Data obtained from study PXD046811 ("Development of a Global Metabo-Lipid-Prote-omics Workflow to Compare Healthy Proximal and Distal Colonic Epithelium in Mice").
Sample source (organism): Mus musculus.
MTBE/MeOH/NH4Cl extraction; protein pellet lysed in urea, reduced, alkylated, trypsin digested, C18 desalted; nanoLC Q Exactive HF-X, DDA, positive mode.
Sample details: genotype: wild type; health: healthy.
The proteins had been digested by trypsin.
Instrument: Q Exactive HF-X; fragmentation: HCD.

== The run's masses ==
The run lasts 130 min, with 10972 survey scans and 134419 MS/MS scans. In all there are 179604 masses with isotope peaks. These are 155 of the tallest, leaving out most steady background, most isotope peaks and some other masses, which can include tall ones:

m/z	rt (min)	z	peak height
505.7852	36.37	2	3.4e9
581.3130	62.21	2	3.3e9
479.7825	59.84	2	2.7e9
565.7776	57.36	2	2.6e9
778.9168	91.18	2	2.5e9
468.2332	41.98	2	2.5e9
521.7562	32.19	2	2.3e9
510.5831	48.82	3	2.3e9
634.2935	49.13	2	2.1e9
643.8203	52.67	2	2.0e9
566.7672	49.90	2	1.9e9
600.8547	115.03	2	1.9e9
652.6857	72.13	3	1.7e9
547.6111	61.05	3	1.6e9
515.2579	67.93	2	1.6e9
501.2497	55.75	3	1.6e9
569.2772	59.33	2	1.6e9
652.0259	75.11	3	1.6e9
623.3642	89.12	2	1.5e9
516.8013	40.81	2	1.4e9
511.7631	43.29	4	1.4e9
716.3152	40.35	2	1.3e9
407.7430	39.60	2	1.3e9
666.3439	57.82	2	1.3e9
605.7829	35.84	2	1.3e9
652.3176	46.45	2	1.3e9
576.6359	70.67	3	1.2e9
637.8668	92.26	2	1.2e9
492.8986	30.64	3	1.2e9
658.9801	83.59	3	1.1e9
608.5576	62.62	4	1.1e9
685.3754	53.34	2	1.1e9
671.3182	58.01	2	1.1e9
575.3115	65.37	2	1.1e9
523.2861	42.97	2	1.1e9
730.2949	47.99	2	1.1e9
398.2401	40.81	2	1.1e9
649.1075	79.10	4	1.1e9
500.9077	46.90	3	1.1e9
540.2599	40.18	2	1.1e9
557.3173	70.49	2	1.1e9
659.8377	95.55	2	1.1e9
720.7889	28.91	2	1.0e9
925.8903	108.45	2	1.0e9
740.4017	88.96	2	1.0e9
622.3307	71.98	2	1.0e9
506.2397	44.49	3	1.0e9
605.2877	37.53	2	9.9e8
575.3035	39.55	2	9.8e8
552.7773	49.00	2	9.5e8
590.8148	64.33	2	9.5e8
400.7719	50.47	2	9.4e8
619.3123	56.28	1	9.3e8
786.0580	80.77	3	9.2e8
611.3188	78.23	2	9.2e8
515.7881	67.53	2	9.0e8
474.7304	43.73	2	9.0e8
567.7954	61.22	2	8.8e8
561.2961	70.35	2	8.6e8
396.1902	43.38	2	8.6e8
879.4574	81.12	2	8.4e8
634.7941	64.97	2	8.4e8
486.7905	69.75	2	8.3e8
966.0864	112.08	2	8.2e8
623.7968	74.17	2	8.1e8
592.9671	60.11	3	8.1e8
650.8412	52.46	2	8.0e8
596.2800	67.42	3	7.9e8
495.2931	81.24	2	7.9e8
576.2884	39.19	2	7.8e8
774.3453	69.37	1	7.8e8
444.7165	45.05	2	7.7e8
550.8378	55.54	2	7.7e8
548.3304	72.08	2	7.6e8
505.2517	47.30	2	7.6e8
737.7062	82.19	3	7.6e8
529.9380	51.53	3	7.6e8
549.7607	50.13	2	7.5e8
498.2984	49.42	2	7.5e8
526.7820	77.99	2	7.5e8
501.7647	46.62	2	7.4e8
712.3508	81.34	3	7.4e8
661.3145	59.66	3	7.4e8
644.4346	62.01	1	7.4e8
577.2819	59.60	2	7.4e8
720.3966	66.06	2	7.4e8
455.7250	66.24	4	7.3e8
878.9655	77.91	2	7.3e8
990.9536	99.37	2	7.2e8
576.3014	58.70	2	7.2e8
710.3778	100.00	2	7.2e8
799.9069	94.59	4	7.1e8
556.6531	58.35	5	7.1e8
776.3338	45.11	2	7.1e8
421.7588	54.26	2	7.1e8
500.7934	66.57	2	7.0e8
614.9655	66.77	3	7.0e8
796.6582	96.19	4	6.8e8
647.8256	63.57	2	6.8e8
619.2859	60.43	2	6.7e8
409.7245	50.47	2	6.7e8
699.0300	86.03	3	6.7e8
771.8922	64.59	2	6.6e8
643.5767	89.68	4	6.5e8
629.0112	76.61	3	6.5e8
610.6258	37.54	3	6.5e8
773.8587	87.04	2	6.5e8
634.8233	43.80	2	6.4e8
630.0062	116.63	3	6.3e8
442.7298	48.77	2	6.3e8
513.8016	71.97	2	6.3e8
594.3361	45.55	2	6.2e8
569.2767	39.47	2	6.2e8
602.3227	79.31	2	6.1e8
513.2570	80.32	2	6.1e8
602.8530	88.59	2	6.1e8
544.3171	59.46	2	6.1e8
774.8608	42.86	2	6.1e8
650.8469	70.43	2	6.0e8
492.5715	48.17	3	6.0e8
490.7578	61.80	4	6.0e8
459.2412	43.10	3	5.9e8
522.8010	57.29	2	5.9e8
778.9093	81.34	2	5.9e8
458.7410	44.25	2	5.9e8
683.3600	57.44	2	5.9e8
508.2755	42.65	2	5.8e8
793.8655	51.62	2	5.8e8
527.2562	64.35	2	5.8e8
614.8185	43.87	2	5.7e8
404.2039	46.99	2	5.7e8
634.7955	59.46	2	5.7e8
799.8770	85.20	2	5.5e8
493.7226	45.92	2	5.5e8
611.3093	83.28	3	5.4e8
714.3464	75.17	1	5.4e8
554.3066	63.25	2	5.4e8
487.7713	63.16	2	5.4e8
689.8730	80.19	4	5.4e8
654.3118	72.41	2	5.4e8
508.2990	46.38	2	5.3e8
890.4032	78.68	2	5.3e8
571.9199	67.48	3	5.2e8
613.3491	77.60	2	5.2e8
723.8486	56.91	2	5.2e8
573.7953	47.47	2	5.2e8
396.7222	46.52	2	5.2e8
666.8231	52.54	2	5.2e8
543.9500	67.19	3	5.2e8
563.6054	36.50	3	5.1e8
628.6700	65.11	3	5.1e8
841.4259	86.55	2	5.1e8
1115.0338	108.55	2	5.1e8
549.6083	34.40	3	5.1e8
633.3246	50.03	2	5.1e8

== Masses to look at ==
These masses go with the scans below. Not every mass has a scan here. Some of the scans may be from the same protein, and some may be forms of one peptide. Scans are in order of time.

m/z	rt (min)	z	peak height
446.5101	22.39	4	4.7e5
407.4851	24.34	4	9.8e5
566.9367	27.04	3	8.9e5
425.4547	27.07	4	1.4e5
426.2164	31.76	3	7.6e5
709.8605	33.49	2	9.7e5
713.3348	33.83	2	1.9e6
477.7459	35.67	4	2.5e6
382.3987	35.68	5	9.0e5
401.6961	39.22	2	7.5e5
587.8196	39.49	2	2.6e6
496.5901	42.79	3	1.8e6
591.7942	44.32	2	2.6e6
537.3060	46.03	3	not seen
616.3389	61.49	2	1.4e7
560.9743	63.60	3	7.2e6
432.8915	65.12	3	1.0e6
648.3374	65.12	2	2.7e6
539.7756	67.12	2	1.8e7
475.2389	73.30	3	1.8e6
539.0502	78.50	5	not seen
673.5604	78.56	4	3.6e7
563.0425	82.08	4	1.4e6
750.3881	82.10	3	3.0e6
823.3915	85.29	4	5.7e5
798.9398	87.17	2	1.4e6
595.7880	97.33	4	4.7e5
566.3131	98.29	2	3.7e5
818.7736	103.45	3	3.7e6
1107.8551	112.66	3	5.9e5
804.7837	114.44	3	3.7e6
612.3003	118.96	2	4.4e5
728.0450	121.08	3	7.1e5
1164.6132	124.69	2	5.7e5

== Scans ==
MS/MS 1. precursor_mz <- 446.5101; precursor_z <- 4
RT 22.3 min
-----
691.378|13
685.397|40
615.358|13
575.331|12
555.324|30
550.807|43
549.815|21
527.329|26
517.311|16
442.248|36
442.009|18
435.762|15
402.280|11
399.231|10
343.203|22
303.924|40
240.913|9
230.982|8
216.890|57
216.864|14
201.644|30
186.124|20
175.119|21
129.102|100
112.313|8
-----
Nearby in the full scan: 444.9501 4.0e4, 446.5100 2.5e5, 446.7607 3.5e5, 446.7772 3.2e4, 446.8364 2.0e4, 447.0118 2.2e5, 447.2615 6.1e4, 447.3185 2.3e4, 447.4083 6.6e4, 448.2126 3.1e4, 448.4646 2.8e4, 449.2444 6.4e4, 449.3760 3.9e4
Fragment matches: y(1)+ (175.119), y(3)+ (402.280), y(3)++ (201.644), y(4)+ (517.311), y(6)+ (685.397), y(6)++ (343.203), y(8)++ (435.762), y(10)++ (550.807), b(4)+ (442.248), b(5)+ (555.324), b(10)++ (549.815), b(11)+++ (399.231), b(13)++ (691.378), a(5)+ (527.329), precursor-H2O++++ (442.009), internal GK (186.124)
First choice: RPTSIKTEGKPADVKR
Estimated confidence: 99%

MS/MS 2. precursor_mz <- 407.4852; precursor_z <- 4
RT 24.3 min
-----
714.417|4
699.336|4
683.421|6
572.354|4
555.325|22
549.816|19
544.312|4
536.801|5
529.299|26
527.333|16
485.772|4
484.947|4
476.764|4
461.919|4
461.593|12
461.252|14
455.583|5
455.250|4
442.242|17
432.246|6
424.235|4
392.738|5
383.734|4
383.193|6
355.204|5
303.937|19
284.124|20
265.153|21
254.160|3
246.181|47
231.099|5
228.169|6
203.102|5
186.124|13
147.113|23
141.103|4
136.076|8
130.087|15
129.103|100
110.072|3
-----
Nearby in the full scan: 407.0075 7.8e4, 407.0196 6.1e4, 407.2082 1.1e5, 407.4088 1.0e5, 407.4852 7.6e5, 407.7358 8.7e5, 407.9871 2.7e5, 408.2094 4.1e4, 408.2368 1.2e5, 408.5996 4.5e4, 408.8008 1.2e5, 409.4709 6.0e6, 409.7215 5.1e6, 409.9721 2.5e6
Relative to scan 1, the neutral mass is about 156.10 Da lighter. Shared peaks include scan 1's b(4)+, b(5)+ and b(10)++. Shifted by that mass, divided by the ion's charge: scan 1's y(3)+ to 246.181 (y(2)+ here), y(6)+ to 529.299 (y(5)+ here), y(6)++ to 265.153 (y(5)++ here).
Fragment matches: y(1)+ (147.113), y(2)+ (246.181), y(4)+ (432.246), y(5)+ (529.299), y(5)++ (265.153), y(7)+ (714.417), y(10)++ (536.801), b(2)+ (254.160), b(4)+ (442.242), b(5)+ (555.325), b(6)+ (683.421), b(7)++ (392.738), b(9)++ (485.772), b(10)++ (549.816), b(13)+++ (461.252), y(1)-H2O+ (129.103), y(1)-NH3+ (130.087), y(2)-H2O+ (228.169), b(4)-H2O+ (424.235), b(7)-H2O++ (383.734), b(9)-H2O++ (476.764), a(5)+ (527.333), internal GK (186.124), internal TE-CO (203.102), internal TE (231.099), internal PAD (284.124), internal PADV (383.193)
First choice: RPTSIKTEGKPADVK
Estimated confidence: 99%

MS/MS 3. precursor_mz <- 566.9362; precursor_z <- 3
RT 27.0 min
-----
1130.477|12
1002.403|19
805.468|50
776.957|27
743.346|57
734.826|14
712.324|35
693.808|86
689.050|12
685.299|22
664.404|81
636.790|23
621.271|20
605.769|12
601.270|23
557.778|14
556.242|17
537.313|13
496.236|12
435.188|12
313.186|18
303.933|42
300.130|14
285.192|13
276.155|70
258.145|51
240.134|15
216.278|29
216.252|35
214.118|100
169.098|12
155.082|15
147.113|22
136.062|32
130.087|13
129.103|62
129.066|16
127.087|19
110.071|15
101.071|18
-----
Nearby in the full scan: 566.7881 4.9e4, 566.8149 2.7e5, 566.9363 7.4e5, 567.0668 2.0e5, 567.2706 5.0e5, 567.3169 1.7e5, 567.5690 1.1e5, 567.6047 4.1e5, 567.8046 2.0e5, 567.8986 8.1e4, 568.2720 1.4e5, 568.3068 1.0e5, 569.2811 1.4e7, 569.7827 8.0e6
Fragment matches: y(1)+ (147.113), y(2)+ (276.155), y(5)+ (621.271), y(8)+ (1002.403), y(10)++ (601.270), y(11)++ (636.790), y(12)++ (693.808), y(13)++ (743.346), b(3)+ (214.118), b(4)+ (313.186), b(14)++ (712.324), y(1)-H2O+ (129.103), y(1)-NH3+ (130.087), y(2)-H2O+ (258.145), y(7)-H2O++ (435.188), y(12)-NH3++ (685.299), y(13)-NH3++ (734.826), a(4)+ (285.192), imm. H (110.071)
First choice: GGVVNAAKDEHETDEK
Estimated confidence: 99%

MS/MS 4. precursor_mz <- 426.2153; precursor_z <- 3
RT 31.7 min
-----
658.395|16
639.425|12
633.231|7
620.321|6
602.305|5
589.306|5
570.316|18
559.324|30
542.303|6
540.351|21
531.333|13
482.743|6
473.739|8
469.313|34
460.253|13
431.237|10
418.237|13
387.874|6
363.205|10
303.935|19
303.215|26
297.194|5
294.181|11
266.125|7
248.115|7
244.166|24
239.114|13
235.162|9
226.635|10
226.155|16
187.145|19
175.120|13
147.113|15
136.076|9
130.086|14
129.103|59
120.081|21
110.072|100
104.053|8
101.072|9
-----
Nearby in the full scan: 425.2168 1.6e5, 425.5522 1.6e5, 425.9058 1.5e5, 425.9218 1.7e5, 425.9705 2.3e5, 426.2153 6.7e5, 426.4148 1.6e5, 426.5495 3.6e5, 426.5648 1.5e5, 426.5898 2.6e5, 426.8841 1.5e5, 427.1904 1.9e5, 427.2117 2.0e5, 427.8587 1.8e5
Fragment matches: y(1)+ (175.120), y(2)+ (303.215), y(3)+ (418.237), y(4)+ (531.333), y(9)+++ (387.874), b(5)+ (633.231)
First choice: DNKDC(+57.02)LIDKR
Estimated confidence: 90%

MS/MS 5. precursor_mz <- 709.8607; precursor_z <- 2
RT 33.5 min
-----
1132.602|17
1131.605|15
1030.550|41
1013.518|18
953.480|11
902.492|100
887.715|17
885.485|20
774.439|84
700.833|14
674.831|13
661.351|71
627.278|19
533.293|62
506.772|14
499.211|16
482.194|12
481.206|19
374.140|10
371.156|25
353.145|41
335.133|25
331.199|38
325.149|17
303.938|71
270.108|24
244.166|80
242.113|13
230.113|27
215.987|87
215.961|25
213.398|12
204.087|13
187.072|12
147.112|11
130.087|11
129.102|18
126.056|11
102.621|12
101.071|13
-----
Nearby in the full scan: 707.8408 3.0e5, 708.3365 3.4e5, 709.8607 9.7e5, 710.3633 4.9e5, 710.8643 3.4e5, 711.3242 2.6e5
Fragment matches: y(1)+ (147.112), y(2)+ (244.166), y(3)+ (331.199), y(5)+ (533.293), y(6)+ (661.351), y(7)+ (774.439), y(8)+ (902.492), y(9)+ (1030.550), y(10)+ (1131.605), b(2)+ (187.072), y(1)-H2O+ (129.102), y(1)-NH3+ (130.087), y(8)-NH3+ (885.485), y(9)-NH3+ (1013.518), y(9)-H2O++ (506.772), b(3)-H2O+ (270.108), b(4)-H2O+ (371.156), b(5)-H2O+ (499.211), b(6)-H2O+ (627.278), internal TQ (230.113), imm. Q (101.071), y(10)+ M+1 (1132.602)
First choice: EGTTQQLQTTSPK
Estimated confidence: 99%

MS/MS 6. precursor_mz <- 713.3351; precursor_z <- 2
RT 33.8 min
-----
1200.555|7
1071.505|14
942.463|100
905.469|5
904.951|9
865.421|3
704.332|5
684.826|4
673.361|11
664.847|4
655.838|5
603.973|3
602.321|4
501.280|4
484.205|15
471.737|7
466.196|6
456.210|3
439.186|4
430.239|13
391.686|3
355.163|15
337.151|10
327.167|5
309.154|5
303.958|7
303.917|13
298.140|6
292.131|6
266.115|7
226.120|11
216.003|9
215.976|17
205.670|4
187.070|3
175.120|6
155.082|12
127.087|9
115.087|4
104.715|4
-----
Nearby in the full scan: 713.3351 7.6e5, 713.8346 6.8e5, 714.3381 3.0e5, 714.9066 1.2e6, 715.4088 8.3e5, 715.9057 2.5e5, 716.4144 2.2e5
Fragment matches: y(1)+ (175.120), y(4)+ (430.239), y(5)+ (501.280), y(6)+ (602.321), y(7)+ (673.361), y(10)+ (942.463), y(10)++ (471.737), y(11)+ (1071.505), y(12)+ (1200.555), y(14)++ (684.826), b(2)+ (155.082), b(3)+ (226.120), b(4)+ (355.163), b(5)+ (484.205), b(4)-H2O+ (337.151), b(5)-H2O+ (466.196), a(2)+ (127.087), a(4)+ (327.167), a(5)+ (456.210), precursor-H2O++ (704.332), internal DA (187.070), internal PAE (298.140)
First choice: GPAEEPGDATAPGTR
Estimated confidence: 99%

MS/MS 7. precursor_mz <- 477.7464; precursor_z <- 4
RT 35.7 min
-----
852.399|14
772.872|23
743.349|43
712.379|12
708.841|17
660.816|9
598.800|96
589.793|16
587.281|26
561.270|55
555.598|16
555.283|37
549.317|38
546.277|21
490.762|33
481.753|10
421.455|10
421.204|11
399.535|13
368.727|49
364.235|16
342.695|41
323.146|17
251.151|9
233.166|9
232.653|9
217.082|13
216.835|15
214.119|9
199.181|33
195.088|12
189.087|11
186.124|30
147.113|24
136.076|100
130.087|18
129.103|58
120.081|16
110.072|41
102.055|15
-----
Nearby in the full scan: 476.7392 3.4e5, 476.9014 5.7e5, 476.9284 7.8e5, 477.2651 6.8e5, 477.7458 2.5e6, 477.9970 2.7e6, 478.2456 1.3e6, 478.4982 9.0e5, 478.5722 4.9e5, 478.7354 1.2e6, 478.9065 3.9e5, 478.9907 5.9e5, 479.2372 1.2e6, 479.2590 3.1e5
Fragment matches: y(1)+ (147.113), y(6)++ (368.727), y(8)++ (490.762), y(9)++ (555.283), y(10)++ (598.800), y(10)+++ (399.535), y(12)++ (708.841), y(14)++ (772.872), y(15)+++ (561.270), y(15)++++ (421.204), b(3)+ (364.235), b(6)+ (549.317), b(7)+ (712.379), y(1)-H2O+ (129.103), y(1)-NH3+ (130.087), y(8)-H2O++ (481.753), y(9)-H2O++ (546.277), y(10)-H2O++ (589.793), a(2)+ (199.181), internal SE-CO (189.087), internal HG (195.088), internal SE (217.082), internal IH (251.151), internal HGAG (323.146), imm. E (102.055), imm. H (110.072), imm. F (120.081), imm. Y (136.076), y(15)++++ M+1 (421.455)
First choice: IIHGAGYSEEDKRGFTK
Estimated confidence: 99%

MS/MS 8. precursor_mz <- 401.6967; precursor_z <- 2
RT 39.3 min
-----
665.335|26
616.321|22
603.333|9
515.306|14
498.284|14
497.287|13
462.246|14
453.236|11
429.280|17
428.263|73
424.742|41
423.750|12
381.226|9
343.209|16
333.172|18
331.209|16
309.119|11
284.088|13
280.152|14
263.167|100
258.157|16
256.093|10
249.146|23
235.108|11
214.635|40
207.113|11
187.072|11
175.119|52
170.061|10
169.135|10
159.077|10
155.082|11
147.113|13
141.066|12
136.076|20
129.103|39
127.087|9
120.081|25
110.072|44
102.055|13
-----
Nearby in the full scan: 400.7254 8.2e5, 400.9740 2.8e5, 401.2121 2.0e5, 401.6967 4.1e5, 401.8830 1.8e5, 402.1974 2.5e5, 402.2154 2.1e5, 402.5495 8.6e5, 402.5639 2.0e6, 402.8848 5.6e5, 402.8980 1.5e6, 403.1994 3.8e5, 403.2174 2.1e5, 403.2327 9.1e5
Fragment matches: y(1)+ (175.119), y(3)+ (462.246), y(4)++ (280.152), y(5)+ (616.321), b(2)+ (187.072), y(2)-H2O+ (258.157), a(2)+ (159.077)
First choice: ADGPWTR
Estimated confidence: 95%

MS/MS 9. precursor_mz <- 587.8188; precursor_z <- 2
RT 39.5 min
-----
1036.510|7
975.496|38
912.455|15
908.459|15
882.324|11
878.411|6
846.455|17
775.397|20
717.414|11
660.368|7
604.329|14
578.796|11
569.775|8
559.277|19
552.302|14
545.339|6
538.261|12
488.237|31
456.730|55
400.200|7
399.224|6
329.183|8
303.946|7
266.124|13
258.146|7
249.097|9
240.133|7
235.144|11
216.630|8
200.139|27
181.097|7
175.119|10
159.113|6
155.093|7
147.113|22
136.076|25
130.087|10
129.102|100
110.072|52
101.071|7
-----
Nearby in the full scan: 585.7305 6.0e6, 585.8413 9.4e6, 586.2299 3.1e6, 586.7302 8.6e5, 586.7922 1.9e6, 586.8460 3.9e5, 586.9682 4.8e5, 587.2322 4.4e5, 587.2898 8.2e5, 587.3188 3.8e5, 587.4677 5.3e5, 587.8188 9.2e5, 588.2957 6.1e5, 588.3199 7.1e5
Fragment matches: y(1)+ (147.113), y(6)+ (604.329), y(7)+ (717.414), y(8)+ (846.455), y(9)+ (975.496), y(10)++ (552.302), b(2)+ (200.139), b(3)+ (329.183), y(1)-H2O+ (129.102), y(1)-NH3+ (130.087), y(2)-H2O+ (258.146)
First choice: AKEELSGALEK
Estimated confidence: 99%

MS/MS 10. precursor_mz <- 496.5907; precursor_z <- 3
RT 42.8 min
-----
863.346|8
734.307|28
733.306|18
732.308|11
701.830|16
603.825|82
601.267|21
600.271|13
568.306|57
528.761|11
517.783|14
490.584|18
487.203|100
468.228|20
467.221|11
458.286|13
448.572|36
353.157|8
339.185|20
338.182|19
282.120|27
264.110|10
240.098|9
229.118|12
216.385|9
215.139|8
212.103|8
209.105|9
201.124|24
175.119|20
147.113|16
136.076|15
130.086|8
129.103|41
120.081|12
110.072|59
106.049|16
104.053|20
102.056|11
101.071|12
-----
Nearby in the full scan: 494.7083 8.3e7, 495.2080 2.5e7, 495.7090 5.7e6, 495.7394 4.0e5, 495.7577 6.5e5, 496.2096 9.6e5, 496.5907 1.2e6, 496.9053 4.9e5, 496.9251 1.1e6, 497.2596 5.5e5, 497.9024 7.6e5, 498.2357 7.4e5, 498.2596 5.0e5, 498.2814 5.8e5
Fragment matches: y(1)+ (175.119), y(9)++ (517.783), y(10)++ (568.306), y(11)++ (603.825), y(12)+++ (448.572), b(3)+ (282.120), b(4)+ (353.157), b(3)-H2O+ (264.110), precursor-H2O+++ (490.584), imm. M (104.053), imm. H (110.072), imm. F (120.081)
First choice: SGHATAMGTFVRPR
Estimated confidence: 90%

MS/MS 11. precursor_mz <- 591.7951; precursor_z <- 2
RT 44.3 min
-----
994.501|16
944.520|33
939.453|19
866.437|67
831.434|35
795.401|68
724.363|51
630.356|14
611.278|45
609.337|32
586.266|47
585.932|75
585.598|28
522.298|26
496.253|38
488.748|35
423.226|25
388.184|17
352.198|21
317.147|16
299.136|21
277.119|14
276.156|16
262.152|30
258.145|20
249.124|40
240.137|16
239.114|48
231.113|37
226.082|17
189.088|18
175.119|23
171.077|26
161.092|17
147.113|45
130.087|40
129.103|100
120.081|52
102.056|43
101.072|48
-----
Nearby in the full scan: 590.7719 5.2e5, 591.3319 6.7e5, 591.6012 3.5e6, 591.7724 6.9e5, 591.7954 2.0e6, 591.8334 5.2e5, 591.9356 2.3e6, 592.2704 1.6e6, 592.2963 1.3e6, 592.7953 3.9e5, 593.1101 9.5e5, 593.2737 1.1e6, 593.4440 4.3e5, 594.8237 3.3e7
Fragment matches: y(1)+ (175.119), y(4)+ (496.253), y(5)+ (611.278), y(6)+ (724.363), y(7)+ (795.401), y(8)+ (866.437), y(9)+ (994.501), b(2)+ (189.088), b(3)+ (317.147), b(4)+ (388.184), y(9)-H2O++ (488.748), b(2)-H2O+ (171.077), b(3)-H2O+ (299.136), a(2)+ (161.092), imm. Q (101.072)
First choice: STQAALDSAYR
Estimated confidence: 90%

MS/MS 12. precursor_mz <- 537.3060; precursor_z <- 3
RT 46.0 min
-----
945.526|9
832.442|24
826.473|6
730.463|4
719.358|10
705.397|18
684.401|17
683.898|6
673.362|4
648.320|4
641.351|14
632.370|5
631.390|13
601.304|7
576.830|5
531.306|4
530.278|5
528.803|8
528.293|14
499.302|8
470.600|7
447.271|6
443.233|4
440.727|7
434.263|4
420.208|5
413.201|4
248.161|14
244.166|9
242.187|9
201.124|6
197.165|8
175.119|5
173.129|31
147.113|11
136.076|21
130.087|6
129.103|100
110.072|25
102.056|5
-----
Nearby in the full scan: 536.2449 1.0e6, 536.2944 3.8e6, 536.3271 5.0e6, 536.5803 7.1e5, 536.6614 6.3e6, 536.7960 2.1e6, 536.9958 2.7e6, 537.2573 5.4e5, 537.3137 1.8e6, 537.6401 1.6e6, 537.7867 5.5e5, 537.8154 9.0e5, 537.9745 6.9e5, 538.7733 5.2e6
Fragment matches: y(1)+ (147.113), y(5)+ (631.390), y(6)+ (730.463), y(7)++ (434.263), y(10)++ (576.830), y(11)++ (641.351), y(12)++ (705.397), y(12)+++ (470.600), b(2)+ (201.124), b(8)++ (440.727), y(1)-H2O+ (129.103), y(1)-NH3+ (130.087), a(2)+ (173.129), precursor-H2O+++ (531.306), imm. E (102.056), imm. H (110.072)
First choice: SIKELGDHVTNLRK
Estimated confidence: 99%

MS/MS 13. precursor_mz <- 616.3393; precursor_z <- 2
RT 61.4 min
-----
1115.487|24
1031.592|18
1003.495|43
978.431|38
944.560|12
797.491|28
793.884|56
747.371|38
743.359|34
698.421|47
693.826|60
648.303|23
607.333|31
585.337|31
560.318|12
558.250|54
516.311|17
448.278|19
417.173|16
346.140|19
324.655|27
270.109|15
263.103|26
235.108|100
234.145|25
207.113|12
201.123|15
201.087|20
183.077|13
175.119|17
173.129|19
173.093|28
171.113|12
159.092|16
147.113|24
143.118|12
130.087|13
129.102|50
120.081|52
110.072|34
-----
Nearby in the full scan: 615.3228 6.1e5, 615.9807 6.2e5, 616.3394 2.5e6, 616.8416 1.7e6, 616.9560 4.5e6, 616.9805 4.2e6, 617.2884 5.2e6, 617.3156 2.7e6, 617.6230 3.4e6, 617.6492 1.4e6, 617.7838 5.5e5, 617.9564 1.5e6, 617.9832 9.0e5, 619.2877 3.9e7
Fragment matches: y(1)+ (147.113), y(2)+ (234.145), y(4)+ (448.278), y(5)+ (585.337), y(6)+ (698.421), y(7)+ (797.491), y(8)+ (944.560), y(9)+ (1031.592), b(2)+ (201.087), y(1)-H2O+ (129.102), y(1)-NH3+ (130.087), b(2)-H2O+ (183.077), b(3)-H2O+ (270.109), a(2)+ (173.093), precursor-H2O++ (607.333), imm. H (110.072), imm. F (120.081)
First choice: EASFVLHTISK
Estimated confidence: 99%

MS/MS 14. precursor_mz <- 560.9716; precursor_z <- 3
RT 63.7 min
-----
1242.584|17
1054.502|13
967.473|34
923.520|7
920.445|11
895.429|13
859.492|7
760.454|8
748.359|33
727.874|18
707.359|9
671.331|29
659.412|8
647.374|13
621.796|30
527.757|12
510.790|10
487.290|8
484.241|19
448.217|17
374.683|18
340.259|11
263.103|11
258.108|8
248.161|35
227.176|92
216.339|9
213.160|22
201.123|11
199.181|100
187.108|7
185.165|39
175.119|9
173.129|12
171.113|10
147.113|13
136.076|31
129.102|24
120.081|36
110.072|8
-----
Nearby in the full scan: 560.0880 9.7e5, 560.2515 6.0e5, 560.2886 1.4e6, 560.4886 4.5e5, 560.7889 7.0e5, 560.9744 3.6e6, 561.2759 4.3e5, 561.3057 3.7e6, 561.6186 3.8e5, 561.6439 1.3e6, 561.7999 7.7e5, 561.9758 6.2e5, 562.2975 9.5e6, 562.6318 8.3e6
Fragment matches: y(1)+ (147.113), y(2)+ (248.161), y(6)+ (707.359), y(8)+ (967.473), y(8)++ (484.241), y(9)+ (1054.502), y(9)++ (527.757), y(11)+ (1242.584), y(11)++ (621.796), y(12)++ (671.331), y(13)++ (727.874), b(2)+ (227.176), b(3)+ (340.259), y(1)-H2O+ (129.102), a(2)+ (199.181), internal IV-CO (185.165), internal VS (187.108), internal IV (213.160), imm. Y (136.076)
First choice: LLIVSTSPYSEKDTK
Estimated confidence: 99%

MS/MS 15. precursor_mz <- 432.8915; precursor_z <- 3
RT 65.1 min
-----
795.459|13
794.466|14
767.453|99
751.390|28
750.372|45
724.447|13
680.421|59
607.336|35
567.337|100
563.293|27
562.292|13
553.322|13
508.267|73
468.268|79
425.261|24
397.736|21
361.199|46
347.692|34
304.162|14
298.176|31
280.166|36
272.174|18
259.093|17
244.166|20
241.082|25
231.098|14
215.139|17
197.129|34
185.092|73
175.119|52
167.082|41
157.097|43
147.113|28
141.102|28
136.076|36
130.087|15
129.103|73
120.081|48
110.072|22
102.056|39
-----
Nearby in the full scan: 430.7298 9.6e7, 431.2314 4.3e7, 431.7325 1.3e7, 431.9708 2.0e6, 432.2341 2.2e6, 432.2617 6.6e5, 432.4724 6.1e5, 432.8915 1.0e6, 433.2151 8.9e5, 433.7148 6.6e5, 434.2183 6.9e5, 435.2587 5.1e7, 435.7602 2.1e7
Fragment matches: y(1)+ (175.119), y(3)+ (425.261), y(4)+ (553.322), y(6)+ (795.459), a(1)+ (102.056), a(2)+ (215.139), imm. H (110.072)
First choice: ELEEELQHLR picked at isotope +1
Estimated confidence: 65%

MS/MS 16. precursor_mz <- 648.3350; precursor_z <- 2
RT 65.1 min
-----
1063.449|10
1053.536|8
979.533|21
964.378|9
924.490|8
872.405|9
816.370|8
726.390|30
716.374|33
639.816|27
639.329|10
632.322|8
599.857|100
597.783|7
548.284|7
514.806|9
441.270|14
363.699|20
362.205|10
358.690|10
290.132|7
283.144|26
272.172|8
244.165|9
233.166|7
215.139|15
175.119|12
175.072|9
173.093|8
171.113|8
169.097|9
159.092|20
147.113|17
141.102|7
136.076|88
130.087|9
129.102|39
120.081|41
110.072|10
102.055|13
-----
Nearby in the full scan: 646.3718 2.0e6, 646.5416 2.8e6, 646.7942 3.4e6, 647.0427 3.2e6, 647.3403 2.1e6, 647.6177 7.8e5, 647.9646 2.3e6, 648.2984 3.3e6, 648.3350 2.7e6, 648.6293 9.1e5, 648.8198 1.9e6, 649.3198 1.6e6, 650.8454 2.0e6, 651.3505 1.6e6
Fragment matches: y(1)+ (175.119), y(7)+ (924.490), y(8)+ (1053.536), a(1)+ (102.055), a(2)+ (215.139), precursor-H2O++ (639.329), precursor-NH3++ (639.816), imm. H (110.072)
First choice: ELEEELQHLR
Estimated confidence: 90%
Further peaks fit a co-eluting peptide: YFSGAHEGDVYPAWSQK, 3+, precursor 647.97. Ions: y(1)+ (147.113), y(3)+ (362.205), y(4)+ (548.284), y(6)+ (716.374), b(9)+ (964.378), b(10)+ (1063.449)

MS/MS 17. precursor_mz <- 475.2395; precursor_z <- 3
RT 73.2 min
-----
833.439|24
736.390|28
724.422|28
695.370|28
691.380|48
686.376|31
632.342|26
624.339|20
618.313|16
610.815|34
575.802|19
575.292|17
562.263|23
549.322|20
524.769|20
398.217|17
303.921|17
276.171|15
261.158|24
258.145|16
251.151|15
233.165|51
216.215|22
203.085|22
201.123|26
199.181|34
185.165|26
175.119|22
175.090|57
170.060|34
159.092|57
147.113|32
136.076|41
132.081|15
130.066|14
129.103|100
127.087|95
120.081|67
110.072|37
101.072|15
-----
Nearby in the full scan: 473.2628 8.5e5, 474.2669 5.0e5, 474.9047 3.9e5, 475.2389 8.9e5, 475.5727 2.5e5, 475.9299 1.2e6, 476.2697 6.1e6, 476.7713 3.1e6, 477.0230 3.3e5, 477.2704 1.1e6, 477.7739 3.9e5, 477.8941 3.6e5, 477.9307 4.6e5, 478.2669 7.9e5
Fragment matches: y(1)+ (147.113), y(2)+ (261.158), y(4)+ (562.263), b(2)+ (251.151), b(3)+ (398.217), y(1)-H2O+ (129.103), imm. H (110.072), imm. F (120.081), imm. Y (136.076), imm. W (159.092)
First choice: HIFYSTIDWNK
Estimated confidence: 85%

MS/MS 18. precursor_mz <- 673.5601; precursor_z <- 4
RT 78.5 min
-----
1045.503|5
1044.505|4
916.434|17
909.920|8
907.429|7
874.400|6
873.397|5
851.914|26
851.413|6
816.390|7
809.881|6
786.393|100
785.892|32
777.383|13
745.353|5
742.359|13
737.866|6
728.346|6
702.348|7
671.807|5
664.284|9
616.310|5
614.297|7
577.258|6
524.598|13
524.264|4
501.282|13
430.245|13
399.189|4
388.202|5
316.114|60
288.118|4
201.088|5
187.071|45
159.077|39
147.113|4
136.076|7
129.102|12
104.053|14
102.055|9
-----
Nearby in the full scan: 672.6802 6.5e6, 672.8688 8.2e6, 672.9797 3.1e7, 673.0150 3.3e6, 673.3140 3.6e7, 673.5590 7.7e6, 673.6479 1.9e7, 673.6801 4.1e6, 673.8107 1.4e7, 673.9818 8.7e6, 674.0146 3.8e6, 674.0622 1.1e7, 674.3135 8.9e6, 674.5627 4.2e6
Fragment matches: y(12)++ (671.807), y(13)++ (728.346), y(14)++ (809.881), y(15)++ (874.400), y(16)++ (909.920), b(4)+ (388.202), b(6)+ (614.297), b(8)+ (742.359), b(9)+ (873.397), imm. E (102.055), imm. M (104.053), imm. Y (136.076)
First choice: KMGAPEAGMAEYLFDKHTLGHGDES
Estimated confidence: 90%
Further peaks fit a co-eluting peptide: DAEMPATEKDLAEDAPWK, 3+, precursor 672.98. Ions: y(1)+ (147.113), b(2)+ (187.071), b(3)+ (316.114), y(3)+ (430.245), y(4)+ (501.282), y(5)+ (616.310), y(6)+ (745.353), y(7)+ (816.390), y(9)+ (1044.505)

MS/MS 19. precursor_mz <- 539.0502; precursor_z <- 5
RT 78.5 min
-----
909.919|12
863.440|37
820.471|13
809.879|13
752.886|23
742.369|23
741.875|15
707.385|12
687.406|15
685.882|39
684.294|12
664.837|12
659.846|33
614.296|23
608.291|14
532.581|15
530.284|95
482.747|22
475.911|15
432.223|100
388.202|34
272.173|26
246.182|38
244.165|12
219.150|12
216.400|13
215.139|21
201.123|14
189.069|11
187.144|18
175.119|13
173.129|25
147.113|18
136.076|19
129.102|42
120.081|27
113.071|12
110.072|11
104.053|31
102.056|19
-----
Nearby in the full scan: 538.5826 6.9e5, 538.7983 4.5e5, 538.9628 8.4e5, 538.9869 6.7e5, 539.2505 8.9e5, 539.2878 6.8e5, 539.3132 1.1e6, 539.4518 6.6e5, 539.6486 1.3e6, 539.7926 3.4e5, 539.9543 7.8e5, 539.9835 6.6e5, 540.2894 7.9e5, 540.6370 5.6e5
The same neutral mass as scan 18, in a different charge state and at about the same time. Shared peaks include that scan's b(4)+, b(6)+, y(14)++ and y(16)++.
Fragment matches: y(14)++ (809.879), y(16)++ (909.919), b(4)+ (388.202), b(6)+ (614.296), imm. E (102.056), imm. M (104.053), imm. H (110.072), imm. F (120.081), imm. Y (136.076)
First choice: KMGAPEAGMAEYLFDKHTLGHGDES
Estimated confidence: 60%

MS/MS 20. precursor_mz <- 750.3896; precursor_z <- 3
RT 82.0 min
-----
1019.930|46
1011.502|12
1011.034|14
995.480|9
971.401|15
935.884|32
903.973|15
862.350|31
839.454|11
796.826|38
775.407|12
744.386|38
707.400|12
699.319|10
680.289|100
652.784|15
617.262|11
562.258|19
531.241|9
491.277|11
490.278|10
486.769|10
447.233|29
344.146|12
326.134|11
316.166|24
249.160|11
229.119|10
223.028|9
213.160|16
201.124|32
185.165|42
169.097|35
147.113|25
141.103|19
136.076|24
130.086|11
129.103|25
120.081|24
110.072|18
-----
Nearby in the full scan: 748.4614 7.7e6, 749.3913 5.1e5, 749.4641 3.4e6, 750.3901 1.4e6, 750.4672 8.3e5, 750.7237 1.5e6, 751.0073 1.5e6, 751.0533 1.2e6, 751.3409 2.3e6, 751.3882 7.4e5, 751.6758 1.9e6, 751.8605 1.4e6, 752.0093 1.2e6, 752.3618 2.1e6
Fragment matches: y(1)+ (147.113), y(8)++ (486.769), y(13)++ (775.407), y(14)++ (839.454), y(15)++ (903.973), y(17)++ (1011.034), b(2)+ (229.119), b(3)+ (344.146), b(17)++ (995.480), y(1)-H2O+ (129.103), y(1)-NH3+ (130.086), b(3)-H2O+ (326.134), a(2)+ (201.124), precursor-H2O+++ (744.386), imm. H (110.072), imm. F (120.081), imm. Y (136.076)
First choice: EVDVEKVTTFEHQYVNAIK
Estimated confidence: 99%

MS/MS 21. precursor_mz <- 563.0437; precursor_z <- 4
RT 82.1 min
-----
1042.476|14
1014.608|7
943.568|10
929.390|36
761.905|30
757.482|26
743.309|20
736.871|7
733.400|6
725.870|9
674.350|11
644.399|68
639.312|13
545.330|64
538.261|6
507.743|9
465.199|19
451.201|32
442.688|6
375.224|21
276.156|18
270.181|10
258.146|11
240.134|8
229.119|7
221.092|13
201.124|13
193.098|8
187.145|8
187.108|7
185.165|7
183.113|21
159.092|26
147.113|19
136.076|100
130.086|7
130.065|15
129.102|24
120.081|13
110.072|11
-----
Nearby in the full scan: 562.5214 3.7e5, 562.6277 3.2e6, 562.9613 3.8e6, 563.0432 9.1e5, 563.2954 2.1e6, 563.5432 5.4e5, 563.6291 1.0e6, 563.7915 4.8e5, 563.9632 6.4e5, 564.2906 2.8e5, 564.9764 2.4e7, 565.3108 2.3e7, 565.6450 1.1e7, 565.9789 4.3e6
Fragment matches: y(1)+ (147.113), y(12)++ (725.870), y(17)+++ (674.350), b(2)+ (229.119), b(11)++ (639.312), y(1)-H2O+ (129.102), y(1)-NH3+ (130.086), a(2)+ (201.124), imm. H (110.072), imm. F (120.081), imm. Y (136.076)
First choice: EVDVEKVTTFEHQYVNAIK
Estimated confidence: 60%
Further peaks fit a co-eluting peptide: YGEGHQAWIVGIVEK, 3+, precursor 562.63. Ions: b(2)+ (221.092), y(2)+ (276.156), y(3)+ (375.224), y(5)+ (545.330), y(6)+ (644.399), b(7)+ (743.309), y(7)+ (757.482), b(8)+ (929.390), y(8)+ (943.568), b(9)+ (1042.476)

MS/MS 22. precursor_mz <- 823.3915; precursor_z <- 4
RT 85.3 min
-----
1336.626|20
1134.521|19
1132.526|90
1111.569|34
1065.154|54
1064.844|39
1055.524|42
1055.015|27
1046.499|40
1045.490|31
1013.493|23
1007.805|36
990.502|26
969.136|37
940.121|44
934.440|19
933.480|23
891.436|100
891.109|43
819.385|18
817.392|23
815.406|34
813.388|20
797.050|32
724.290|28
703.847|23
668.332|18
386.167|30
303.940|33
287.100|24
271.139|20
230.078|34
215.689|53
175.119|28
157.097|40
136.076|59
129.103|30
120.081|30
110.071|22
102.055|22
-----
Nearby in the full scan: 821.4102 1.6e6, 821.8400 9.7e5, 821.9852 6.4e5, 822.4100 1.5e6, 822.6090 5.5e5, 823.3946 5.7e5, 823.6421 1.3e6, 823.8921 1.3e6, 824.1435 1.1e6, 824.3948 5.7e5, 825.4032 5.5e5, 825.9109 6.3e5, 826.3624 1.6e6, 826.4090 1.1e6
Fragment matches: y(1)+ (175.119), y(5)+ (668.332), y(6)+ (815.406), y(8)+ (1045.490), y(9)+ (1132.526), y(15)++ (933.480), y(16)++ (990.502), y(17)++ (1055.015), y(18)++ (1111.569), y(22)+++ (891.109), y(23)+++ (940.121), y(24)+++ (969.136), b(2)+ (157.097), b(3)+ (271.139), b(4)+ (386.167), y(17)-NH3++ (1046.499), a(2)+ (129.103), internal ND (230.078), internal GND (287.100), imm. E (102.055), imm. H (110.071), imm. F (120.081), imm. Y (136.076), y(22)+++ M+1 (891.436), y(17)++ M+1 (1055.524)
First choice: VGNDSFGNDYIENLKQNHISTEFTYQTR
Estimated confidence: 99%

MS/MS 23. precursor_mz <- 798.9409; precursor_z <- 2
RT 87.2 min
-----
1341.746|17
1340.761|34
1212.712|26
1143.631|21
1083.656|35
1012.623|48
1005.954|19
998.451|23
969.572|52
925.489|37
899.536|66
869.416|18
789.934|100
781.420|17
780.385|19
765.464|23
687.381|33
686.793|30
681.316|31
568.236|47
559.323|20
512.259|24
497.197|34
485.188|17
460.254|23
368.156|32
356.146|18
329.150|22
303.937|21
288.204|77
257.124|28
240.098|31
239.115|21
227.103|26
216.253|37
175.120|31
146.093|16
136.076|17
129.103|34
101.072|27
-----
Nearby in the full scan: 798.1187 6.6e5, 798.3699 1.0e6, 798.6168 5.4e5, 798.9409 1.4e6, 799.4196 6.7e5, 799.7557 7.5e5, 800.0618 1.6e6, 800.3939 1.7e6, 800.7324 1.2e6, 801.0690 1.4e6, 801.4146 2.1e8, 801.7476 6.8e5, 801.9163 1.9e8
Fragment matches: y(1)+ (175.120), y(2)+ (288.204), y(4)+ (460.254), y(5)+ (559.323), y(6)+ (687.381), y(8)+ (899.536), y(9)+ (1012.623), y(10)+ (1083.656), y(11)+ (1212.712), y(12)+ (1340.761), b(2)+ (257.124), b(2)-H2O+ (239.115), b(2)-NH3+ (240.098), b(3)-NH3+ (368.156), b(4)-NH3+ (497.197), b(5)-NH3+ (568.236), b(6)-NH3+ (681.316), b(7)-NH3+ (780.385), a(1)+ (101.072), precursor-H2O++ (789.934), internal QEA (329.150)
First choice: QQQEALVLQVGDLR
Estimated confidence: 99%

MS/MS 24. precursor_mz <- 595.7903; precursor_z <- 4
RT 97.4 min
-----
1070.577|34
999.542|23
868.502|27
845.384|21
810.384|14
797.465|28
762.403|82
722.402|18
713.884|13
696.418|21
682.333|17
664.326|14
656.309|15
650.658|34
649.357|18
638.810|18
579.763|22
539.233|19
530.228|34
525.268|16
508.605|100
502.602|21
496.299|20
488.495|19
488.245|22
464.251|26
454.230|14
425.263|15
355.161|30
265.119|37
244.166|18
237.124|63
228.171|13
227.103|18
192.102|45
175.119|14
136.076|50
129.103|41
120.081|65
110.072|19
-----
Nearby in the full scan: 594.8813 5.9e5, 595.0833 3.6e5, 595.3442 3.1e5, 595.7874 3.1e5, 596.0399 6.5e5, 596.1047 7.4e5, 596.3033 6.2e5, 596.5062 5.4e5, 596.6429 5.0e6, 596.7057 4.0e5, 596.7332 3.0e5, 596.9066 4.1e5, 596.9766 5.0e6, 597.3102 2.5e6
Fragment matches: y(4)+ (464.251), y(6)+ (682.333), y(7)+ (845.384), b(10)++ (539.233), y(1)-H2O+ (129.103), b(10)-H2O++ (530.228), b(11)-H2O++ (579.763), imm. H (110.072), imm. F (120.081), imm. Y (136.076)
First choice: HTHEGDALESVVFIYSMPGYK
Estimated confidence: 60%
Further peaks fit a co-eluting peptide: YTPEQVAMATVTALHR, 3+, precursor 596.64. Ions: y(1)+ (175.119), b(2)+ (265.119), y(3)+ (425.263), y(4)+ (496.299), y(6)+ (696.418), y(7)+ (797.465), y(8)+ (868.502), y(9)+ (999.542), y(10)+ (1070.577)

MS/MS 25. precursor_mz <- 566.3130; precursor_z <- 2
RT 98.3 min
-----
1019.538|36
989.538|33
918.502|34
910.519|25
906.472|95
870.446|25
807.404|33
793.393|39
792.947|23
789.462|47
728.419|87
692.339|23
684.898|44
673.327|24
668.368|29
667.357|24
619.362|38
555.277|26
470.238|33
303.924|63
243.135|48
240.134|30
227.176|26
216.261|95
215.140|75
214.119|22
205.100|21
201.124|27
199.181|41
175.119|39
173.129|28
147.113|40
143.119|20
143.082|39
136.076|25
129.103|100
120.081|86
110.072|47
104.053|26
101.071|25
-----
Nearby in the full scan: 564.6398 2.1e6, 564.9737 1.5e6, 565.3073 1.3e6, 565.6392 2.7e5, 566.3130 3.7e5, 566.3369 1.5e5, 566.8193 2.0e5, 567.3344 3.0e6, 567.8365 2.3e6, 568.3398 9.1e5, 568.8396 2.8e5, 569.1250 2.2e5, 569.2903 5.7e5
Fragment matches: y(1)+ (175.119), y(5)+ (619.362), y(7)+ (789.462), y(8)+ (918.502), y(9)+ (989.538), b(2)+ (143.082), b(3)+ (214.119), imm. M (104.053)
First choice: AAAEGLMSLLR
Estimated confidence: 85%

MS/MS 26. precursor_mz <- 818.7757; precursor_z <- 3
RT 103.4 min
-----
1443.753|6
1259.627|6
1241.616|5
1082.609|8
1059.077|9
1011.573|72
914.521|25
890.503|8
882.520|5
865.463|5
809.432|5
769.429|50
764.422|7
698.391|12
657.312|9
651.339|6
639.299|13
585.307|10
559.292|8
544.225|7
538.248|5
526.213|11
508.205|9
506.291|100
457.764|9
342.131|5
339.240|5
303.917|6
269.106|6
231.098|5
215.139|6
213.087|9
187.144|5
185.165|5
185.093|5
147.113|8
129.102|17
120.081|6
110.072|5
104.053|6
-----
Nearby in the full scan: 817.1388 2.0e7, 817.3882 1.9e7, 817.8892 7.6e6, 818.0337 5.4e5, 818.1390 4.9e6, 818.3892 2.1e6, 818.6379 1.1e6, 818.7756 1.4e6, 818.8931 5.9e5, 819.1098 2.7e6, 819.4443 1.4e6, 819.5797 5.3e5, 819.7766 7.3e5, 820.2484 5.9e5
Fragment matches: y(1)+ (147.113), y(8)+ (914.521), y(8)++ (457.764), y(9)+ (1011.573), y(9)++ (506.291), y(10)+ (1082.609), y(16)++ (890.503), b(2)+ (231.098), b(11)+ (1259.627), b(13)+ (1443.753), y(1)-H2O+ (129.102), b(2)-H2O+ (213.087), b(3)-H2O+ (342.131), b(5)-H2O+ (544.225), b(6)-H2O+ (657.312), b(11)-H2O+ (1241.616), internal TL-CO (187.144), internal TL (215.139), internal PIK (339.240), internal PPEDV (538.248), internal PIKMD (585.307), internal PPEDVL (651.339), internal PIKMDL (698.391), imm. M (104.053)
First choice: ETETTLPIKMDLAPPEDVLLTK
Estimated confidence: 90%

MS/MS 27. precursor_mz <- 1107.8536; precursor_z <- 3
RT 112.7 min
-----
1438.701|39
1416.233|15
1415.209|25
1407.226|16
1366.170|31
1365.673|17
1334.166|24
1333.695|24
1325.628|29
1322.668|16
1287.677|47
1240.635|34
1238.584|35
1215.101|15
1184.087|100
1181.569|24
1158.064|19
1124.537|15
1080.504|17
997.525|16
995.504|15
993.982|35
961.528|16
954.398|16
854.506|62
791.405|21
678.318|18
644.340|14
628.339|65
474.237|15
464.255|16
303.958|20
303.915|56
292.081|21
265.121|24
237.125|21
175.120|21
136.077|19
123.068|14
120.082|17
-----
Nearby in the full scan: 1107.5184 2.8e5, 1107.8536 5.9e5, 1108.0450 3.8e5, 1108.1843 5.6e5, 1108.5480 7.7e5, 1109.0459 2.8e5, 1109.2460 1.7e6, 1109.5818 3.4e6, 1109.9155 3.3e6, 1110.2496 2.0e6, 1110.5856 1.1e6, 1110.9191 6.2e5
Fragment matches: y(1)+ (175.120), y(11)+ (1287.677), y(11)++ (644.340), y(21)++ (1184.087), y(22)++ (1240.635), y(23)++ (1333.695), y(24)++ (1407.226), b(2)+ (292.081), b(7)+ (954.398), imm. F (120.082), imm. Y (136.077)
First choice: MC(+57.02)SEFWLPDTFGYSAQLPQIMQGC(+57.02)GIKR picked at isotope +1
Estimated confidence: 60%

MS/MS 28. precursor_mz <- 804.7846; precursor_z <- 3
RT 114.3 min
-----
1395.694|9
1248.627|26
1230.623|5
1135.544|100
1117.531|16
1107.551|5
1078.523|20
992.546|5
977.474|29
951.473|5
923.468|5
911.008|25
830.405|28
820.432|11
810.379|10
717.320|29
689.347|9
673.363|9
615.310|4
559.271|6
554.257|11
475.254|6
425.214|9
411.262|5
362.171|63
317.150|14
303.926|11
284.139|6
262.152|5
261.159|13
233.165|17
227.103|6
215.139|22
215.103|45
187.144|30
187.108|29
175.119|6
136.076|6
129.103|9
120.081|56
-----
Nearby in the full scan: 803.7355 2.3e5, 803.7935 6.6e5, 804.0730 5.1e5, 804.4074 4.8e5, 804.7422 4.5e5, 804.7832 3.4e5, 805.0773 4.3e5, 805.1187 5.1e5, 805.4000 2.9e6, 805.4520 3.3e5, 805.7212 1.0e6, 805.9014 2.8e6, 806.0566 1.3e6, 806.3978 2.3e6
Fragment matches: y(15)++ (911.008), y(16)++ (992.546), b(2)+ (215.139), y(1)-H2O+ (129.103), b(4)-H2O+ (411.262), a(2)+ (187.144), imm. F (120.081), imm. Y (136.076)
First choice: TIITYPWFQNSSVILFLNKK
Estimated confidence: 60%
Further peaks fit a co-eluting peptide: DVFLGTFLYEYSR, 2+, precursor 805.40. Ions: y(1)+ (175.119), b(2)+ (215.103), y(2)+ (262.152), b(3)+ (362.171), y(3)+ (425.214), b(4)+ (475.254), y(4)+ (554.257), y(5)+ (717.320), y(6)+ (830.405), y(7)+ (977.474), y(8)+ (1078.523), y(9)+ (1135.544), y(10)+ (1248.627), y(11)+ (1395.694)

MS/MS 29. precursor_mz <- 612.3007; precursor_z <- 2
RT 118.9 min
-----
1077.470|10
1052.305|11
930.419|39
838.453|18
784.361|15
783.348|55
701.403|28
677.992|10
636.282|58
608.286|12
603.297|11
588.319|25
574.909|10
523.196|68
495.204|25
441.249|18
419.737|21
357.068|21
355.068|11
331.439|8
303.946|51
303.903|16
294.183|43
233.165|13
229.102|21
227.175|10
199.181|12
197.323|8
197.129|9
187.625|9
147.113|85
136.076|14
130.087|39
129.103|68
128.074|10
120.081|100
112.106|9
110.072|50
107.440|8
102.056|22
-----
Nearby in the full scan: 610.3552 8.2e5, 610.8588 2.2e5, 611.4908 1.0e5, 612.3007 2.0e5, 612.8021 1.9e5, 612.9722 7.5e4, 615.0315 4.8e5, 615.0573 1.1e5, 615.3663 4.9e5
Fragment matches: y(1)+ (147.113), y(2)+ (294.183), y(3)+ (441.249), y(4)+ (588.319), y(5)+ (701.403), y(6)+ (838.453), y(6)++ (419.737), b(4)+ (523.196), b(5)+ (636.282), b(6)+ (783.348), b(7)+ (930.419), b(8)+ (1077.470), y(1)-H2O+ (129.103), y(1)-NH3+ (130.087), a(2)+ (229.102), a(4)+ (495.204), a(5)+ (608.286), precursor-H2O++ (603.297), imm. E (102.056), imm. H (110.072), imm. F (120.081)
First choice: C(+39.99)LEHLFFFK
Estimated confidence: 70%

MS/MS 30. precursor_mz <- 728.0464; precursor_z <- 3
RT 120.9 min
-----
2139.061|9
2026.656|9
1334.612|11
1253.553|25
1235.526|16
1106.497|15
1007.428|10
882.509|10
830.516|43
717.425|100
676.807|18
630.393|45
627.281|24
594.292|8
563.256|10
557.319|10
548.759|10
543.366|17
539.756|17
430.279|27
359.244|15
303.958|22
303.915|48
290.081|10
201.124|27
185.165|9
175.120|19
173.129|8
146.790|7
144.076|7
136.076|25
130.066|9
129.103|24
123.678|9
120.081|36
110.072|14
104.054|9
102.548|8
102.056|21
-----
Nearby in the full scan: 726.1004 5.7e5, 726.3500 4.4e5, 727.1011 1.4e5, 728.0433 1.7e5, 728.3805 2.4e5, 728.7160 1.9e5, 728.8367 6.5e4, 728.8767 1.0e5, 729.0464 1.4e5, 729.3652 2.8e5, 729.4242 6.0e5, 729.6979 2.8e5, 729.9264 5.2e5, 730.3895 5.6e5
Fragment matches: y(1)+ (175.120), y(3)+ (359.244), y(4)+ (430.279), y(5)+ (543.366), y(6)+ (630.393), y(7)+ (717.425), y(8)+ (830.516), y(16)++ (882.509), b(2)+ (290.081), b(10)+ (1253.553), b(10)++ (627.281), b(11)++ (676.807), b(8)-H2O+ (1007.428), b(9)-H2O+ (1106.497), b(10)-H2O+ (1235.526), b(11)-H2O+ (1334.612), a(1)+ (102.056), internal LS-CO (173.129), internal LS (201.124), imm. H (110.072)
First choice: EC(+57.02)EQILHDVEVLSSLALAR
Estimated confidence: 99%

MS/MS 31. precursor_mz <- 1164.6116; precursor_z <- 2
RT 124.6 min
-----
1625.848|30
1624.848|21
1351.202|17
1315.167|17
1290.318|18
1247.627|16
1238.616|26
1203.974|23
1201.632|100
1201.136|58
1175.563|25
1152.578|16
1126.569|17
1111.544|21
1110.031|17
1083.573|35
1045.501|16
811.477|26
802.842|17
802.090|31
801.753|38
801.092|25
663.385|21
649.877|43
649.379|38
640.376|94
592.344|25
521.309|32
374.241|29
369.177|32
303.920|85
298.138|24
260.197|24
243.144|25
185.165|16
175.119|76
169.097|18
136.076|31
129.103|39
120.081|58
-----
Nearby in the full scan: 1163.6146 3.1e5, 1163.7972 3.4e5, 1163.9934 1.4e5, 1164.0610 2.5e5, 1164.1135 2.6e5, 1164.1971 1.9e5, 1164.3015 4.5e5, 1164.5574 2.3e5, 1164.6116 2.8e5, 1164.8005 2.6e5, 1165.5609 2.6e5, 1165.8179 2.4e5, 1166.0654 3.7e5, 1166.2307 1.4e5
Fragment matches: none
First choice: unassigned

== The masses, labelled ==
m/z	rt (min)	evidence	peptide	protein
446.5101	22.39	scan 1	RPTSIKTEGKPADVKR	Map4
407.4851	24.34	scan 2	RPTSIKTEGKPADVK	Map4
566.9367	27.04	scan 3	GGVVNAAKDEHETDEK	U2surp
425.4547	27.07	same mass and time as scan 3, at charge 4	GGVVNAAKDEHETDEK	U2surp
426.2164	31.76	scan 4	DNKDC(+57.02)LIDKR	Rxrg (or a close relative)
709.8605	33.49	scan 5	EGTTQQLQTTSPK	Rbm26
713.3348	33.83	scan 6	GPAEEPGDATAPGTR	Sdhaf1
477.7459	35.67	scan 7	IIHGAGYSEEDKRGFTK	Gna11
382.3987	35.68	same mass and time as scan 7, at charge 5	IIHGAGYSEEDKRGFTK	Gna11
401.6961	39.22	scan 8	ADGPWTR	Cnnm4
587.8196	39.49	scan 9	AKEELSGALEK	Tmf1
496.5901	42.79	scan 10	SGHATAMGTFVRPR	Sdhaf1
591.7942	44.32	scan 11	STQAALDSAYR	Tmf1
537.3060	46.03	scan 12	SIKELGDHVTNLRK	Fth1
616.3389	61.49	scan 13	EASFVLHTISK	Rps6ka1
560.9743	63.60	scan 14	LLIVSTSPYSEKDTK	Ruvbl2
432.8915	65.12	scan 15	ELEEELQHLR picked at isotope +1 (uncertain)	Tmf1, if the peptide is right
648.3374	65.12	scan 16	ELEEELQHLR	Tmf1
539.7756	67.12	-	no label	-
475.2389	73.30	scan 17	HIFYSTIDWNK	Rps6ka1
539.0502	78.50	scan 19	KMGAPEAGMAEYLFDKHTLGHGDES (uncertain)	Fth1, if the peptide is right
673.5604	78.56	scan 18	KMGAPEAGMAEYLFDKHTLGHGDES	Fth1
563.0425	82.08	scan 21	EVDVEKVTTFEHQYVNAIK (uncertain)	Gna11, if the peptide is right
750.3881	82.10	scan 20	EVDVEKVTTFEHQYVNAIK	Gna11
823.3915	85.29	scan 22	VGNDSFGNDYIENLKQNHISTEFTYQTR	Rbks
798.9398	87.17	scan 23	QQQEALVLQVGDLR	Tmf1
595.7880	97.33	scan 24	HTHEGDALESVVFIYSMPGYK (uncertain)	Twf2, if the peptide is right
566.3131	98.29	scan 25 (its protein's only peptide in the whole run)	AAAEGLMSLLR	Cdc27 (rests on one peptide)
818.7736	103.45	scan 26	ETETTLPIKMDLAPPEDVLLTK	Map4
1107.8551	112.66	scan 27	MC(+57.02)SEFWLPDTFGYSAQLPQIMQGC(+57.02)GIKR picked at isotope +1 (uncertain)	Man2c1, if the peptide is right
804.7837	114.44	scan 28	TIITYPWFQNSSVILFLNKK (uncertain)	Gna11 (or a close relative), if the peptide is right
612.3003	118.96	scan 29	C(+39.99)LEHLFFFK (uncertain)	Rxrg (or a close relative), if the peptide is right
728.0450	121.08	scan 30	EC(+57.02)EQILHDVEVLSSLALAR	Man2c1
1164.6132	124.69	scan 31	no label	-

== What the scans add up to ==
- Scans 1, 2 and 26: 3 peptides of Microtubule-associated protein 4 (Map4, P27546). These scans cover residues 348-369 and 806-821 of its 1125 residues.
- Scans 6 and 10: 2 peptides of Succinate dehydrogenase assembly factor 1, mitochondrial (Sdhaf1, Q3U276). These scans cover residues 66-94 of its 118 residues.
- Scans 7 and 20: 2 peptides of Guanine nucleotide-binding protein subunit alpha-11 (Gna11, P21278). These scans cover residues 61-77 and 115-133 of its 359 residues. Scans 21 and 28 may belong here too.
- Scans 9, 11, 16 and 23: 4 peptides of TATA element modulatory factor (Tmf1, B9EKI3). These scans cover residues 597-606, 653-663, 690-700 and 707-720 of its 1091 residues. Scan 15 may belong here too.
- Scans 12 and 18: 2 peptides of Ferritin heavy chain (Fth1, P09528). These scans cover residues 145-182 of its 182 residues. Scan 19 may belong here too.
- Scans 13 and 17: 2 peptides of Ribosomal protein S6 kinase alpha-1 (Rps6ka1, P18653). These scans cover residues 307-317 and 500-510 of its 724 residues.